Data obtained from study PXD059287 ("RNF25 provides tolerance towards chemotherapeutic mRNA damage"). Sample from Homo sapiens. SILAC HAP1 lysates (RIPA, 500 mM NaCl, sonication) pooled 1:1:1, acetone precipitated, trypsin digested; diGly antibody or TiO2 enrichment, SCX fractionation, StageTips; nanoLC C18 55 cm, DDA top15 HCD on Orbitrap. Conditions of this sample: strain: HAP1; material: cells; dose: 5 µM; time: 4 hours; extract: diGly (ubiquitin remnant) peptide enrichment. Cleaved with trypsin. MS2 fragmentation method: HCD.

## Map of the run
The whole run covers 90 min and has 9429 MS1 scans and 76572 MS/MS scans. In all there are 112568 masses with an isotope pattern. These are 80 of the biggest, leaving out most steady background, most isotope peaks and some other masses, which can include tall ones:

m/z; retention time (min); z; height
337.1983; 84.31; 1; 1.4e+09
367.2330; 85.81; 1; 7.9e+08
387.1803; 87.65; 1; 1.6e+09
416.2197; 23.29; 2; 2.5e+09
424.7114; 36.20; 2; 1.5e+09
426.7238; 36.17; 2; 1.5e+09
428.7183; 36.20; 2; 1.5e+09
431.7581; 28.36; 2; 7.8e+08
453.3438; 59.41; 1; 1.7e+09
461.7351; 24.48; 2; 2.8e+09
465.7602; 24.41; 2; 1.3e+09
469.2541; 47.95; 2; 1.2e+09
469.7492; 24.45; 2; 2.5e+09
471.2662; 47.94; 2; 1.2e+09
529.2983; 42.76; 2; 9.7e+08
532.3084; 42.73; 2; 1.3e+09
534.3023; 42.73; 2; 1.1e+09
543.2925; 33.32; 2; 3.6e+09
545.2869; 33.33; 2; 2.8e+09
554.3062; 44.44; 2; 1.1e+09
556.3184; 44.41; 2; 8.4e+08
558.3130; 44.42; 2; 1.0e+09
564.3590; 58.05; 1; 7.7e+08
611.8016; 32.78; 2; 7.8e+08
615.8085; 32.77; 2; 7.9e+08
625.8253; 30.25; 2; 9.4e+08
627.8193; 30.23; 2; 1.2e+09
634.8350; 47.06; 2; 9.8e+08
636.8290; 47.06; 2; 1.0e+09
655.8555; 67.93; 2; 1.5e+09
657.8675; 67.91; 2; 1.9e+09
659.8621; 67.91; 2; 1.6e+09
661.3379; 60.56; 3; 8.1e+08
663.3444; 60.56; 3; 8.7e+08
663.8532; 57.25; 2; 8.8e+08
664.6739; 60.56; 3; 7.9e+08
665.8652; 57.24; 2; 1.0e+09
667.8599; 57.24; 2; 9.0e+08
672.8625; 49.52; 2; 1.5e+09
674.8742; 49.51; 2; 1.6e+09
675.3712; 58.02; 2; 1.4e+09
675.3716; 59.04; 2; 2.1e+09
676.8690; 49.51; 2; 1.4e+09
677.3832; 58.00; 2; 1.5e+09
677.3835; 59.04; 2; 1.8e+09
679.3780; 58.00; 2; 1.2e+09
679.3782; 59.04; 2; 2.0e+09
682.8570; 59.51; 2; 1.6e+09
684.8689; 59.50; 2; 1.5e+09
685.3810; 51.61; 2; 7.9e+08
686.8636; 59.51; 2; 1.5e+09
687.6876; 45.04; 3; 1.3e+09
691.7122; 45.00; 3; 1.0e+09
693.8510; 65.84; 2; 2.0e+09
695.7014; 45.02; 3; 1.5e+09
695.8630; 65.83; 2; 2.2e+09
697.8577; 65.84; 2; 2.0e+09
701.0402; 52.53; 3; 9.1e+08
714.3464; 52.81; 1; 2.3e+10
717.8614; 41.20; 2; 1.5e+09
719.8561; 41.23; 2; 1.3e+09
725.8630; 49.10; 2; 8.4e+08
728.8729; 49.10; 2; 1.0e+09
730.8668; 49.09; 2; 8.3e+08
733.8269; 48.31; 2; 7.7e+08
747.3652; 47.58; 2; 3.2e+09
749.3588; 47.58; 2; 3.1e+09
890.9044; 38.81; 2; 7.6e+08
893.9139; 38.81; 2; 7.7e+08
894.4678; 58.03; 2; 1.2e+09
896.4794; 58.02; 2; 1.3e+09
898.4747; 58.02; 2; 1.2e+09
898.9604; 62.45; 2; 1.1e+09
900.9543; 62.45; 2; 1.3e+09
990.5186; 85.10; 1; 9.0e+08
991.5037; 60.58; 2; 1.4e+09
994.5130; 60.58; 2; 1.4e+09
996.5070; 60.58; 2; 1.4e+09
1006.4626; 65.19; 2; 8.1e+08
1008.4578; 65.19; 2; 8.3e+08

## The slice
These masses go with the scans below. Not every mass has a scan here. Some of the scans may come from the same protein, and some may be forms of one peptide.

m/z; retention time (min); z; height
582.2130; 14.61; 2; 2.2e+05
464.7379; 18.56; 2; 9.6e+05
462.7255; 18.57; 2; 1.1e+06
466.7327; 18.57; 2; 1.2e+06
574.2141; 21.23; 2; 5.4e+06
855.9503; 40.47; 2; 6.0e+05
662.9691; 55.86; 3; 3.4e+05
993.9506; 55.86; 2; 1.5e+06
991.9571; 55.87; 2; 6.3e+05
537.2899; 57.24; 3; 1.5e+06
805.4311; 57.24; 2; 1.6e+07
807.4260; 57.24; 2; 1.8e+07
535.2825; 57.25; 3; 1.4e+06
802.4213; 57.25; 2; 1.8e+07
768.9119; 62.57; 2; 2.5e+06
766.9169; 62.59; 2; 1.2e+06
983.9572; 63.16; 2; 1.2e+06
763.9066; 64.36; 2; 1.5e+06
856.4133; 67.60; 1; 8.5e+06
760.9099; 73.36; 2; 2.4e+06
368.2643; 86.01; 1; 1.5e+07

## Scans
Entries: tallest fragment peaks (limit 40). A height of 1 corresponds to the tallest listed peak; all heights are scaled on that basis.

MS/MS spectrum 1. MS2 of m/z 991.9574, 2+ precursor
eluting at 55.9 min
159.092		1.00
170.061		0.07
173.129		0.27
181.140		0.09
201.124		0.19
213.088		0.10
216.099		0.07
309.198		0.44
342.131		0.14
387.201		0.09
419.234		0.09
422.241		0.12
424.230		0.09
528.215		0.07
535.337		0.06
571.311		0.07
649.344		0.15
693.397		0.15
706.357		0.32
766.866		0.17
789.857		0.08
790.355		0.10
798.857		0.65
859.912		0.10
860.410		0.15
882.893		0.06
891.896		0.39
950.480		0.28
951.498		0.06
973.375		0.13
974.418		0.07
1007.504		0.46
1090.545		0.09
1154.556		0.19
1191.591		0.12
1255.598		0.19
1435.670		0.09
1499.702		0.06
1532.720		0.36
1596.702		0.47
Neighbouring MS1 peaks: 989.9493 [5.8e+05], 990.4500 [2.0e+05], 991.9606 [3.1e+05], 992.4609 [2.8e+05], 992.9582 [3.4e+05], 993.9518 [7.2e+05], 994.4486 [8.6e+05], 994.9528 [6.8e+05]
Matches: {"TVWPDETM(+15.99)GPFGPQDQR(+6.02)": "secure"}
From: Cobalamin trafficking protein CblD (MMADHC, Q9H3L0)
Fragment matches:
- 181.140: y1
- 309.198: y2
- 424.230: y3
- 649.344: y5
- 706.357: y6
- 950.480: y8
- 1007.504: y9
- 1154.556: y10
- 1255.598: y11
- 1596.702: y14
- 798.857: y14 2+
- 891.896: y15 2+
- 201.124: b2
- 387.201: b3
- 1090.545: y10-CH4SO
- 1191.591: y11-CH4SO
- 1532.720: y14-CH4SO
- 789.857: y14-H2O 2+
- 790.355: y14-NH3 2+
- 882.893: y15-H2O 2+
- 173.129: a2
- 213.088: internal-PD
- 342.131: internal-PDE
- 159.092: imm. W

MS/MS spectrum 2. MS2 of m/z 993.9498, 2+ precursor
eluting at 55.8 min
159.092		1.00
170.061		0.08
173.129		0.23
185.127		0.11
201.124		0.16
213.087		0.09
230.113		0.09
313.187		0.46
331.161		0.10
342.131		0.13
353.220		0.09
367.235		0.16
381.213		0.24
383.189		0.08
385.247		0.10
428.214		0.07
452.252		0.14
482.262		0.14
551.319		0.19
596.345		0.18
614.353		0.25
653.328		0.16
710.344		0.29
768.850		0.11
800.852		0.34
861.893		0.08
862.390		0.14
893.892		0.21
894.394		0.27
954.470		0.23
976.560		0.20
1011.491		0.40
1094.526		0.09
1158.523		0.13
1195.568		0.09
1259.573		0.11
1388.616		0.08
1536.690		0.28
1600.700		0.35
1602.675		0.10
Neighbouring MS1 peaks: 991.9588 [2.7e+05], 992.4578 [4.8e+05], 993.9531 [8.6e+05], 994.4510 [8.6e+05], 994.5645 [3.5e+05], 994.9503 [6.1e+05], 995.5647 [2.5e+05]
Compared with scan 1, this peptide measures about 3.98 Da heavier. Recurring here: scan 1's b2. Shifted by that mass: scan 1's y1 to 185.127, y2 to 313.187, y3 to 428.214, y5 to 653.328, y6 to 710.344.
Matches: {"TVWPDETM(+15.99)GPFGPQDQR(+10.01)": "secure"}
From: Cobalamin trafficking protein CblD (MMADHC, Q9H3L0)
Fragment matches:
- 185.127: y1
- 313.187: y2
- 428.214: y3
- 653.328: y5
- 710.344: y6
- 954.470: y8
- 1011.491: y9
- 1158.523: y10
- 1259.573: y11
- 1388.616: y12
- 1600.700: y14
- 800.852: y14 2+
- 893.892: y15 2+
- 201.124: b2
- 1094.526: y10-CH4SO
- 1536.690: y14-CH4SO
- 768.850: y14-CH4SO 2+
- 861.893: y15-CH4SO 2+
- 173.129: a2
- 213.087: internal-PD
- 342.131: internal-PDE
- 159.092: imm. W
- 862.390: y15-CH4SO 2+ iso1
- 894.394: y15 2+ iso1

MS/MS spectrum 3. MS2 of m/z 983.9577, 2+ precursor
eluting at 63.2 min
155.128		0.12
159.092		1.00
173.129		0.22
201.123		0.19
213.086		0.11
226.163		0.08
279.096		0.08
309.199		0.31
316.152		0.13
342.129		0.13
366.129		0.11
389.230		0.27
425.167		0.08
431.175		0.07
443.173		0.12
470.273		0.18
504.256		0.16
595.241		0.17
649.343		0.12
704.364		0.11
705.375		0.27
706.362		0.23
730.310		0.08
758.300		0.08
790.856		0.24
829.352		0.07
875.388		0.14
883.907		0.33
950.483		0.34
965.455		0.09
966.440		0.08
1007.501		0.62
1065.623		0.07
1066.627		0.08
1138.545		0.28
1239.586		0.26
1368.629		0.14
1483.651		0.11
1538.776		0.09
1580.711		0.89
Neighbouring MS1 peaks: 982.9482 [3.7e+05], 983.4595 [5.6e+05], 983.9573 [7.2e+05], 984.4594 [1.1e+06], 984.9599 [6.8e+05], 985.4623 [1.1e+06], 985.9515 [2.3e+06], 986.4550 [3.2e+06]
Relative to scan 1, this peptide measures about 16.00 Da lighter. Shared peaks include that scan's b2, y2, y5, y6, y8 and y9. Moved by the same mass, divided by the ion's charge: that scan's y10 to 1138.545, y11 to 1239.586, y14 to 1580.711, y14 2+ to 790.856, y15 2+ to 883.907.
Matches: {"TVWPDETMGPFGPQDQR(+6.02)": "secure"}
From: Cobalamin trafficking protein CblD (MMADHC, Q9H3L0)
Fragment matches:
- 309.199: y2
- 649.343: y5
- 706.362: y6
- 950.483: y8
- 1007.501: y9
- 504.256: y9 2+
- 1138.545: y10
- 1239.586: y11
- 1368.629: y12
- 1483.651: y13
- 1580.711: y14
- 790.856: y14 2+
- 883.907: y15 2+
- 201.123: b2
- 875.388: y15-NH3 2+
- 173.129: a2
- 213.086: internal-PD
- 342.129: internal-PDE
- 159.092: imm. W

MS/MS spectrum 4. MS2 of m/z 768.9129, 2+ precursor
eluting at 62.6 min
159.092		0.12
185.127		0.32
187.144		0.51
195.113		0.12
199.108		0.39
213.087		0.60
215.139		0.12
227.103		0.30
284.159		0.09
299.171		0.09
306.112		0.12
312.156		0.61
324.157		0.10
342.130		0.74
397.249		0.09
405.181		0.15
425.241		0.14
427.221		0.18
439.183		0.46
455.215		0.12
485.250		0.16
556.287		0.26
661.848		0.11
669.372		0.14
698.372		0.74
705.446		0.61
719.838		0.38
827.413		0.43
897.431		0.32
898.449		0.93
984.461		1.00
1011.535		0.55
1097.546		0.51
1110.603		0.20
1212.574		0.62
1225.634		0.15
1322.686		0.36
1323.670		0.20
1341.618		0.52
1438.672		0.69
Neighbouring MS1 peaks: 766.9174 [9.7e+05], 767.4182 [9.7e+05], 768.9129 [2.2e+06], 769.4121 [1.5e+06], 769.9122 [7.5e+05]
Matches: {"TLPDVLAEPLSSER(+10.01)": "secure"}
From: Cobalamin trafficking protein CblD (MMADHC, Q9H3L0)
Fragment matches:
- 185.127: y1
- 698.372: y6
- 827.413: y7
- 898.449: y8
- 1011.535: y9
- 1110.603: y10
- 1225.634: y11
- 1322.686: y12
- 661.848: y12 2+
- 215.139: b2
- 427.221: b4
- 187.144: a2
- 312.156: internal-PDV
- 425.241: internal-LPDV

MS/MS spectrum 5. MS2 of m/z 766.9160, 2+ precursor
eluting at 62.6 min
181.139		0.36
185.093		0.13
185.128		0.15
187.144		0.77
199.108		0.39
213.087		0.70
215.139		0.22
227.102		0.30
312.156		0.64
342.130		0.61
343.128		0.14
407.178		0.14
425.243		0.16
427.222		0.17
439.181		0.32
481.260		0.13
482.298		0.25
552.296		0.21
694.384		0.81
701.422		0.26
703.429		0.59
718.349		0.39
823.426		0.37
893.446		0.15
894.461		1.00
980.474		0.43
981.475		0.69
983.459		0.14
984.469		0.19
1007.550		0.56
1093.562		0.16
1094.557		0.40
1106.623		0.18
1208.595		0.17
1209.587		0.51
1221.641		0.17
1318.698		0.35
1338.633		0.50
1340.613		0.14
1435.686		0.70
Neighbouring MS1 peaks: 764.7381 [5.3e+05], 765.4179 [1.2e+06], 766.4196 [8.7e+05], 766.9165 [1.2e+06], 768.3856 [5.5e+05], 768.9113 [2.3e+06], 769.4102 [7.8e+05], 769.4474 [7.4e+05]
Relative to scan 4, the neutral mass is about 3.99 Da lighter. Shared peaks include that scan's b2 and b4. Shifted by that mass: that scan's y1 to 181.139, y6 to 694.384, y7 to 823.426, y8 to 894.461, y9 to 1007.550.
Matches: {"TLPDVLAEPLSSER(+6.02)": "secure"}
From: Cobalamin trafficking protein CblD (MMADHC, Q9H3L0)
Fragment matches:
- 181.139: y1
- 694.384: y6
- 823.426: y7
- 894.461: y8
- 1007.550: y9
- 1106.623: y10
- 1221.641: y11
- 1318.698: y12
- 215.139: b2
- 427.222: b4
- 187.144: a2
- 312.156: internal-PDV
- 425.243: internal-LPDV

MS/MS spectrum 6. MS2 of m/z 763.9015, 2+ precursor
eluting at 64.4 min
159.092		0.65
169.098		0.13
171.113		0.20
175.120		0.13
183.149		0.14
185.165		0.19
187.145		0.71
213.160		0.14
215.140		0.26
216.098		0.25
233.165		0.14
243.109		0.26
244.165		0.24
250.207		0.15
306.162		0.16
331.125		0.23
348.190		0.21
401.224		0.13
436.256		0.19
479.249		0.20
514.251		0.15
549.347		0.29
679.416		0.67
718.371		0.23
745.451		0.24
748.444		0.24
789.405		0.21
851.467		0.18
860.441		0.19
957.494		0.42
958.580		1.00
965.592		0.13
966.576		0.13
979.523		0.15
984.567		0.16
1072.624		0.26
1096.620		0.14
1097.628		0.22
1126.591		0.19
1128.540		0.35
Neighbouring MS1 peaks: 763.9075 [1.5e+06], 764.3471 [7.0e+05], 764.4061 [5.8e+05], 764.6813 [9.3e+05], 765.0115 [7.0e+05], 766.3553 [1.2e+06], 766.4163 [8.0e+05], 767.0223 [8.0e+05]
Matches: {"TIWFQGDPGPLAPK": "probable"}
From: Endonuclease 8-like 1 (NEIL1, Q96FI4)
Fragment matches:
- 244.165: y2
- 679.416: y7
- 851.467: y9
- 979.523: y10
- 1126.591: y11
- 215.140: b2
- 401.224: b3
- 187.145: a2
- 436.256: internal-PGPLA
- 159.092: imm. W

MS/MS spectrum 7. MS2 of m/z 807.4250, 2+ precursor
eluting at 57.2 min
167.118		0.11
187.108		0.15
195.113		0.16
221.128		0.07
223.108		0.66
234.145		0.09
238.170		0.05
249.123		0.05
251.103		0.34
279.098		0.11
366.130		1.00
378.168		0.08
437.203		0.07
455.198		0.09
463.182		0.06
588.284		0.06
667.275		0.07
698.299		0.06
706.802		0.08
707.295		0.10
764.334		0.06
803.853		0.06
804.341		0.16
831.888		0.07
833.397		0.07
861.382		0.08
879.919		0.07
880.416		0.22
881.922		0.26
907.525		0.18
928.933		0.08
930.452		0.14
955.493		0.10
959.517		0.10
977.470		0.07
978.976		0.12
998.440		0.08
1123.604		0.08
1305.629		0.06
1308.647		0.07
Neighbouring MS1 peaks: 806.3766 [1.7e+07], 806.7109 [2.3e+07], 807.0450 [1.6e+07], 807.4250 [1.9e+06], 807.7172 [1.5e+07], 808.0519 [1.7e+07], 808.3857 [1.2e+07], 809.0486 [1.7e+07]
Matches: {"TFEISEPVITPSQR(+10.01)": "uncertain"}
From: Non-structural maintenance of chromosomes element 4 homolog A (NSMCE4A, Q9NXX6), if the peptide is right
Fragment matches:
- 907.525: y8
- 1123.604: y10
- 249.123: b2
- 378.168: b3
- 167.118: y1-H2O
- 221.128: a2

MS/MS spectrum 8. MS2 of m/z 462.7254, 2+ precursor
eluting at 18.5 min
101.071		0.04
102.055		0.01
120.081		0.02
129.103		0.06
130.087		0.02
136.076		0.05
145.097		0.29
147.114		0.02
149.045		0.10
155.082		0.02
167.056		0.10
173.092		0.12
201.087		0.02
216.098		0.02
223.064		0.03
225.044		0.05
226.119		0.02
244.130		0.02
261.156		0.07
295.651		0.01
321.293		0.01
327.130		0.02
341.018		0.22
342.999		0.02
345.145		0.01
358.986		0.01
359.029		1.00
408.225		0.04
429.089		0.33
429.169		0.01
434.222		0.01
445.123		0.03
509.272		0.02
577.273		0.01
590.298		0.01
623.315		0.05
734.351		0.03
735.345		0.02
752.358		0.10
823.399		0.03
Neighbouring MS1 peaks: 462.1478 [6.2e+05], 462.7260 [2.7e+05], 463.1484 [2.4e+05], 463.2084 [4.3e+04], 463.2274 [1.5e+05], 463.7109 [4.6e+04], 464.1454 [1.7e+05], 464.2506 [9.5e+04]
Matches: {"TAENTFNK": "secure"}
From: Non-structural maintenance of chromosomes element 4 homolog A (NSMCE4A, Q9NXX6)
Fragment matches:
- 147.114: y1
- 261.156: y2
- 408.225: y3
- 509.272: y4
- 623.315: y5
- 752.358: y6
- 823.399: y7
- 173.092: b2
- 129.103: y1-H2O
- 130.087: y1-NH3
- 244.130: y2-NH3
- 734.351: y6-H2O
- 155.082: b2-H2O
- 145.097: a2
- 102.055: imm. E
- 120.081: imm. F

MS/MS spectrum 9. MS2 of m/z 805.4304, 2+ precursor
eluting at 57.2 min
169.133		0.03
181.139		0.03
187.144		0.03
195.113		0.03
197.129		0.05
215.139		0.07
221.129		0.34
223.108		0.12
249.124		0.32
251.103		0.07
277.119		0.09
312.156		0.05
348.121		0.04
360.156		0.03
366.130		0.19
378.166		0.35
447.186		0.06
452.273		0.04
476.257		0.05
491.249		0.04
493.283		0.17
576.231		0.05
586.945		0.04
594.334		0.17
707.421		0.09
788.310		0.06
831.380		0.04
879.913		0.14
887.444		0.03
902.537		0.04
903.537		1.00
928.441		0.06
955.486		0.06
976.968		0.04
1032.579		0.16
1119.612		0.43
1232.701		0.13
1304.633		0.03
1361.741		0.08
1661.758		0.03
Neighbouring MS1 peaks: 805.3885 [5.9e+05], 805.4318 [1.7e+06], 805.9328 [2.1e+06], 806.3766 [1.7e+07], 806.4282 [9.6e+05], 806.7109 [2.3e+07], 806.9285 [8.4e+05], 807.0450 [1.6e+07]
Matches: {"TFEISEPVITPSQR(+6.02)": "secure"}
From: Non-structural maintenance of chromosomes element 4 homolog A (NSMCE4A, Q9NXX6)
Fragment matches:
- 181.139: y1
- 493.283: y4
- 594.334: y5
- 707.421: y6
- 903.537: y8
- 452.273: y8 2+
- 1032.579: y9
- 1119.612: y10
- 1232.701: y11
- 1361.741: y12
- 249.124: b2
- 378.166: b3
- 491.249: b4
- 476.257: y4-NH3
- 360.156: b3-H2O
- 221.129: a2
- 169.133: internal-PV-CO
- 187.144: internal-IT-CO
- 197.129: internal-PV
- 215.139: internal-IT
- 277.119: internal-FE

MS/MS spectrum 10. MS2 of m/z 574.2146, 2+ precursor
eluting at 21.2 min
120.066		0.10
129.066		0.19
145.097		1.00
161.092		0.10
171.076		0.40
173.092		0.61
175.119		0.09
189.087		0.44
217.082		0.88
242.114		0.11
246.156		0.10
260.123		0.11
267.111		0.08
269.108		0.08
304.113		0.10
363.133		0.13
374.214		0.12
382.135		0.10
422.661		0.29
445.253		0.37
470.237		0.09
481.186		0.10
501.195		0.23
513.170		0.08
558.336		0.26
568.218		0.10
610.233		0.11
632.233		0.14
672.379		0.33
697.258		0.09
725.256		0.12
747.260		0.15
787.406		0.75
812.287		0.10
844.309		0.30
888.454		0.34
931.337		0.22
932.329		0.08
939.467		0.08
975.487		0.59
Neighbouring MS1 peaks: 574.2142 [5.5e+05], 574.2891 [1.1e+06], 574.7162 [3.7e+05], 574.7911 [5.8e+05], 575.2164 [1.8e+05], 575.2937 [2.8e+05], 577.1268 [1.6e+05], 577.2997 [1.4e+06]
Matches: {"TDSPDMHEDT": "secure"}
From: DET1- and DDB1-associated protein 1 (DDA1, Q9BW61)
Fragment matches:
- 120.066: y1
- 501.195: y4
- 632.233: y5
- 747.260: y6
- 844.309: y7
- 422.661: y7 2+
- 931.337: y8
- 217.082: b2
- 304.113: b3
- 189.087: a2
- 382.135: internal-HED
- 481.186: internal-PDMH
- 725.256: internal-PDMHED

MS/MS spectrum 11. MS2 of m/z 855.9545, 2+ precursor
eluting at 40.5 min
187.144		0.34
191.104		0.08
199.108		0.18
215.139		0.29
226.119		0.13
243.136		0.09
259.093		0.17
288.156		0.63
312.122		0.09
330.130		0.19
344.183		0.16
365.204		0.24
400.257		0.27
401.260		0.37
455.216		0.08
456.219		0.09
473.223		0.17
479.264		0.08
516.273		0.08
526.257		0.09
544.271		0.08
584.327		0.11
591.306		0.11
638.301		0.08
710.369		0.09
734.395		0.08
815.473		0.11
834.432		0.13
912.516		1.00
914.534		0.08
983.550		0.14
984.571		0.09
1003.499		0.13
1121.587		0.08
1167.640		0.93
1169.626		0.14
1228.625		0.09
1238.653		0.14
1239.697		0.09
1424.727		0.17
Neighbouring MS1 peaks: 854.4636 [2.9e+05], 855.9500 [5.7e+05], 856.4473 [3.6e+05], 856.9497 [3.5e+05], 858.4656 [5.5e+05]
Matches: {"TLEEAPSAPPQGVTVSK": "probable"}
From: Roundabout homolog 1 (ROBO1, Q9Y6N7)
Fragment matches:
- 815.473: y8
- 912.516: y9
- 983.550: y10
- 1167.640: y12
- 584.327: y12 2+
- 1238.653: y13
- 215.139: b2
- 344.183: b3
- 473.223: b4
- 544.271: b5
- 455.216: b4-H2O
- 526.257: b5-H2O
- 187.144: a2
- 226.119: internal-PQ
- 243.136: internal-LE
- 259.093: internal-EE
- 288.156: internal-TVS
- 312.122: internal-EEA-H2O
- 330.130: internal-EEA
- 479.264: internal-PPQGV

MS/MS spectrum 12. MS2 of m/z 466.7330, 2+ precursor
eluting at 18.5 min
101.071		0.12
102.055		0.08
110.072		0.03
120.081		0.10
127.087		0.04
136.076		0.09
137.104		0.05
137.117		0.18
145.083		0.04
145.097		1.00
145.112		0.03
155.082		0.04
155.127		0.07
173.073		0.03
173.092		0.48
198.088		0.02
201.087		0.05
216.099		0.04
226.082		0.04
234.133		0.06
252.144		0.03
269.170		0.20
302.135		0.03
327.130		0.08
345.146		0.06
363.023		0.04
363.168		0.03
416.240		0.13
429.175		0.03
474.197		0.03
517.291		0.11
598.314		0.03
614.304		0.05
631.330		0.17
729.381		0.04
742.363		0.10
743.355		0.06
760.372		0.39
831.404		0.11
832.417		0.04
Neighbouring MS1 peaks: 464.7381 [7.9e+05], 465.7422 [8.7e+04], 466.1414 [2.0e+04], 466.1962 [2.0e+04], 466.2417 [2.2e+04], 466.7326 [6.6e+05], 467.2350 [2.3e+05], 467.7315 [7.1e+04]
Relative to scan 8, this peptide measures about 8.02 Da heavier. The peaks in common include that scan's b2. Shifted by that mass: scan 8's y1 to 155.127, y2 to 269.170, y3 to 416.240, y4 to 517.291, y5 to 631.330.
Matches: {"TAENTFNK(+8.01)": "secure"}
From: Non-structural maintenance of chromosomes element 4 homolog A (NSMCE4A, Q9NXX6)
Fragment matches:
- 155.127: y1
- 269.170: y2
- 416.240: y3
- 517.291: y4
- 631.330: y5
- 760.372: y6
- 831.404: y7
- 173.092: b2
- 302.135: b3
- 137.117: y1-H2O
- 252.144: y2-NH3
- 614.304: y5-NH3
- 742.363: y6-H2O
- 155.082: b2-H2O
- 145.097: a2
- 198.088: internal-NT-H2O
- 201.087: internal-AE
- 216.099: internal-NT
- 363.168: internal-NTF
- 102.055: imm. E
- 120.081: imm. F

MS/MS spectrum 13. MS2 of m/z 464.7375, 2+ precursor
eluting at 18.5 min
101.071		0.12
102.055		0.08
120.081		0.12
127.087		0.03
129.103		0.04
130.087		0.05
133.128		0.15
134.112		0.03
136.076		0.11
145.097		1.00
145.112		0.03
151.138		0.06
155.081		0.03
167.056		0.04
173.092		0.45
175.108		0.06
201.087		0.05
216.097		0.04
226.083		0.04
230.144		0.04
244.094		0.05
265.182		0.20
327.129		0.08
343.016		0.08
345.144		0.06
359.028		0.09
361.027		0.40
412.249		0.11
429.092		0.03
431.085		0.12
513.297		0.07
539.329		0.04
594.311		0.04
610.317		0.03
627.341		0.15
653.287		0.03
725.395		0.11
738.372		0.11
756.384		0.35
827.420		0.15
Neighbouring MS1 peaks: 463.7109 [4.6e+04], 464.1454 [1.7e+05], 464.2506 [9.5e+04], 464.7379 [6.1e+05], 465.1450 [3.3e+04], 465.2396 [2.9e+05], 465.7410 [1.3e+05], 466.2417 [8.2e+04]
Compared with scan 8, the neutral mass is about 4.02 Da heavier. Shared peaks include that scan's b2. Moved by the same mass: scan 8's y1 to 151.138, y2 to 265.182, y3 to 412.249, y4 to 513.297, y5 to 627.341.
Matches: {"TAENTFNK(+4.03)": "secure"}
From: Non-structural maintenance of chromosomes element 4 homolog A (NSMCE4A, Q9NXX6)
Fragment matches:
- 151.138: y1
- 265.182: y2
- 412.249: y3
- 513.297: y4
- 627.341: y5
- 756.384: y6
- 827.420: y7
- 173.092: b2
- 133.128: y1-H2O
- 134.112: y1-NH3
- 610.317: y5-NH3
- 738.372: y6-H2O
- 155.081: b2-H2O
- 145.097: a2
- 201.087: internal-AE
- 216.097: internal-NT
- 226.083: internal-EN-H2O
- 244.094: internal-EN
- 102.055: imm. E
- 120.081: imm. F

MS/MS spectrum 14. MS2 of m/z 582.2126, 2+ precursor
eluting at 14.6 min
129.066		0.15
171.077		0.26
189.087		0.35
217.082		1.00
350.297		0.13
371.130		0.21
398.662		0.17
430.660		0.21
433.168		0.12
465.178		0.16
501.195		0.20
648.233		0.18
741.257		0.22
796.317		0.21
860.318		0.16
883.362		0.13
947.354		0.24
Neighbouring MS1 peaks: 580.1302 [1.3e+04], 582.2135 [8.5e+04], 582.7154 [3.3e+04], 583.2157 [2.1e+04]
Relative to scan 10, the neutral mass is about 16.00 Da heavier. The peaks in common include scan 10's b2 and y4. Moved by the same mass, divided by the ion's charge: that scan's y5 to 648.233, y7 to 860.318, y7 2+ to 430.660, y8 to 947.354.
Matches: {"TDSPDM(+15.99)HEDT": "secure"}
From: DET1- and DDB1-associated protein 1 (DDA1, Q9BW61)
Fragment matches:
- 501.195: y4
- 648.233: y5
- 860.318: y7
- 430.660: y7 2+
- 947.354: y8
- 217.082: b2
- 465.178: b8 2+
- 796.317: y7-CH4SO
- 398.662: y7-CH4SO 2+
- 189.087: a2
- 741.257: internal-PDM(+15.99)HED

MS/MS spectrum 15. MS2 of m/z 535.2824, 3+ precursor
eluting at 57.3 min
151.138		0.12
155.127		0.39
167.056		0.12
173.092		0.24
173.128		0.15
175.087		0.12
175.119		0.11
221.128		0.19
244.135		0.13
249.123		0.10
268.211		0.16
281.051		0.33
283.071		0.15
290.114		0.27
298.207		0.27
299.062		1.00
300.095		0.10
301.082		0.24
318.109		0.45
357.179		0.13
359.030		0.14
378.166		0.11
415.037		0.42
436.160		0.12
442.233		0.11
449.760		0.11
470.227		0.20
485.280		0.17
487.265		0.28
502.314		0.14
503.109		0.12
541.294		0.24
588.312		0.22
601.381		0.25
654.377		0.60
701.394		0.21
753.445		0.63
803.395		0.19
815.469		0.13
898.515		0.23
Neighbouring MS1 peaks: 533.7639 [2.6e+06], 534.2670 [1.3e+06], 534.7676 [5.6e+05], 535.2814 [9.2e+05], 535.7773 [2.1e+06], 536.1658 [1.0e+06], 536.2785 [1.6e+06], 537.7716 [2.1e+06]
Relative to scan 9, this peptide measures about 6.02 Da lighter. The peaks in common include that scan's b2 and b3. Shifted by that mass: that scan's y1 to 175.119, y4 to 487.265, y5 to 588.312, y6 to 701.394.
Matches: {"TFEISEPVITPSQR": "probable"}
From: Non-structural maintenance of chromosomes element 4 homolog A (NSMCE4A, Q9NXX6)
Fragment matches:
- 175.119: y1
- 487.265: y4
- 244.135: y4 2+
- 588.312: y5
- 701.394: y6
- 249.123: b2
- 378.166: b3
- 221.128: a2

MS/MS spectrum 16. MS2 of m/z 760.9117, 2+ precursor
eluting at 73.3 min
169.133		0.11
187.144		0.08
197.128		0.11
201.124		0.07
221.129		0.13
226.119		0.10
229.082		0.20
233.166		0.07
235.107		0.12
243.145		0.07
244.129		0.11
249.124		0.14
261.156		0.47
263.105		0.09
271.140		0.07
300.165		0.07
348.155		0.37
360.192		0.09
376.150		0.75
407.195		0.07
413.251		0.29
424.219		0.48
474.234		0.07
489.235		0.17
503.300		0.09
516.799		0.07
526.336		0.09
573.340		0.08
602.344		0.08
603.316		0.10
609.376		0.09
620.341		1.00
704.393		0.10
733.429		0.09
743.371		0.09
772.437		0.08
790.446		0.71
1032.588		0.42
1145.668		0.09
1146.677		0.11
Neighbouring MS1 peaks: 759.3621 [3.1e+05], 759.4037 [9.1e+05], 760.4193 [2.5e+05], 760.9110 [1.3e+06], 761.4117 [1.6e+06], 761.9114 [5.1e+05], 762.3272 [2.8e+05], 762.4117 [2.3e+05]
Matches: {"(+42.01)-ADFLK(+114.04)GLPVYNK": "secure"}
From: DET1- and DDB1-associated protein 1 (DDA1, Q9BW61)
Fragment matches:
- 261.156: y2
- 424.219: y3
- 620.341: y5
- 733.429: y6
- 790.446: y7
- 1032.588: y8
- 516.799: y8 2+
- 1145.668: y9
- 573.340: y9 2+
- 704.393: y11 2+
- 229.082: b2
- 376.150: b3
- 489.235: b4
- 243.145: y2-H2O
- 244.129: y2-NH3
- 407.195: y3-NH3
- 603.316: y5-NH3
- 348.155: a3
- 169.133: internal-PV-CO
- 197.128: internal-PV
- 235.107: internal-DF-CO
- 263.105: internal-DF
- 300.165: internal-K(+114.04)G
- 360.192: internal-PVY
- 413.251: internal-LK(+114.04)G
- 474.234: internal-PVYN
- 503.300: internal-FLK(+114.04)
- 526.336: internal-LK(+114.04)GL
- 1146.677: y9 iso1

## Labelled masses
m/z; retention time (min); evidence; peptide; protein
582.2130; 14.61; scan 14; TDSPDM(+15.99)HEDT; DDA1
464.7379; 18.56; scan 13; TAENTFNK(+4.03); NSMCE4A
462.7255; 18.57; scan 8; TAENTFNK; NSMCE4A
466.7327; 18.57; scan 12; TAENTFNK(+8.01); NSMCE4A
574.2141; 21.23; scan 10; TDSPDMHEDT; DDA1
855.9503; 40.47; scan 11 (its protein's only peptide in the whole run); TLEEAPSAPPQGVTVSK; ROBO1 (rests on one peptide)
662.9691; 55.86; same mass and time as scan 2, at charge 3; TVWPDETM(+15.99)GPFGPQDQR(+10.01); MMADHC
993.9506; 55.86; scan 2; TVWPDETM(+15.99)GPFGPQDQR(+10.01); MMADHC
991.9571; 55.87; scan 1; TVWPDETM(+15.99)GPFGPQDQR(+6.02); MMADHC
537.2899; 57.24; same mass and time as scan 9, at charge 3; TFEISEPVITPSQR(+6.02); NSMCE4A
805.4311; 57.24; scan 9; TFEISEPVITPSQR(+6.02); NSMCE4A
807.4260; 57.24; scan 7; TFEISEPVITPSQR(+10.01) (uncertain); NSMCE4A, if the peptide is right
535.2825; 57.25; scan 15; TFEISEPVITPSQR; NSMCE4A
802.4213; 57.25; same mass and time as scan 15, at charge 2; TFEISEPVITPSQR; NSMCE4A
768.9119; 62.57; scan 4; TLPDVLAEPLSSER(+10.01); MMADHC
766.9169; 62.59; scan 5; TLPDVLAEPLSSER(+6.02); MMADHC
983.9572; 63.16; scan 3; TVWPDETMGPFGPQDQR(+6.02); MMADHC
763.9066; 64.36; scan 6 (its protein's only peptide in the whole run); TIWFQGDPGPLAPK; NEIL1 (rests on one peptide)
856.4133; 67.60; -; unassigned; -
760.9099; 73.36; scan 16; (+42.01)-ADFLK(+114.04)GLPVYNK; DDA1
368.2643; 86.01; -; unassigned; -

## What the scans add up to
- Scans 1, 2, 3, 4 and 5: 2 peptides of Cobalamin trafficking protein CblD (MMADHC, Q9H3L0). These scans cover residues 55-71 and 98-111 of its 296 residues.
- Scans 8, 9, 12, 13 and 15: 2 peptides of Non-structural maintenance of chromosomes element 4 homolog A (NSMCE4A, Q9NXX6). These scans cover residues 204-211 and 366-379 of its 385 residues. Scan 7 may belong here too.
- Scans 10, 14 and 16: 2 peptides of DET1- and DDB1-associated protein 1 (DDA1, Q9BW61). These scans cover residues 2-13 and 93-102 of its 102 residues.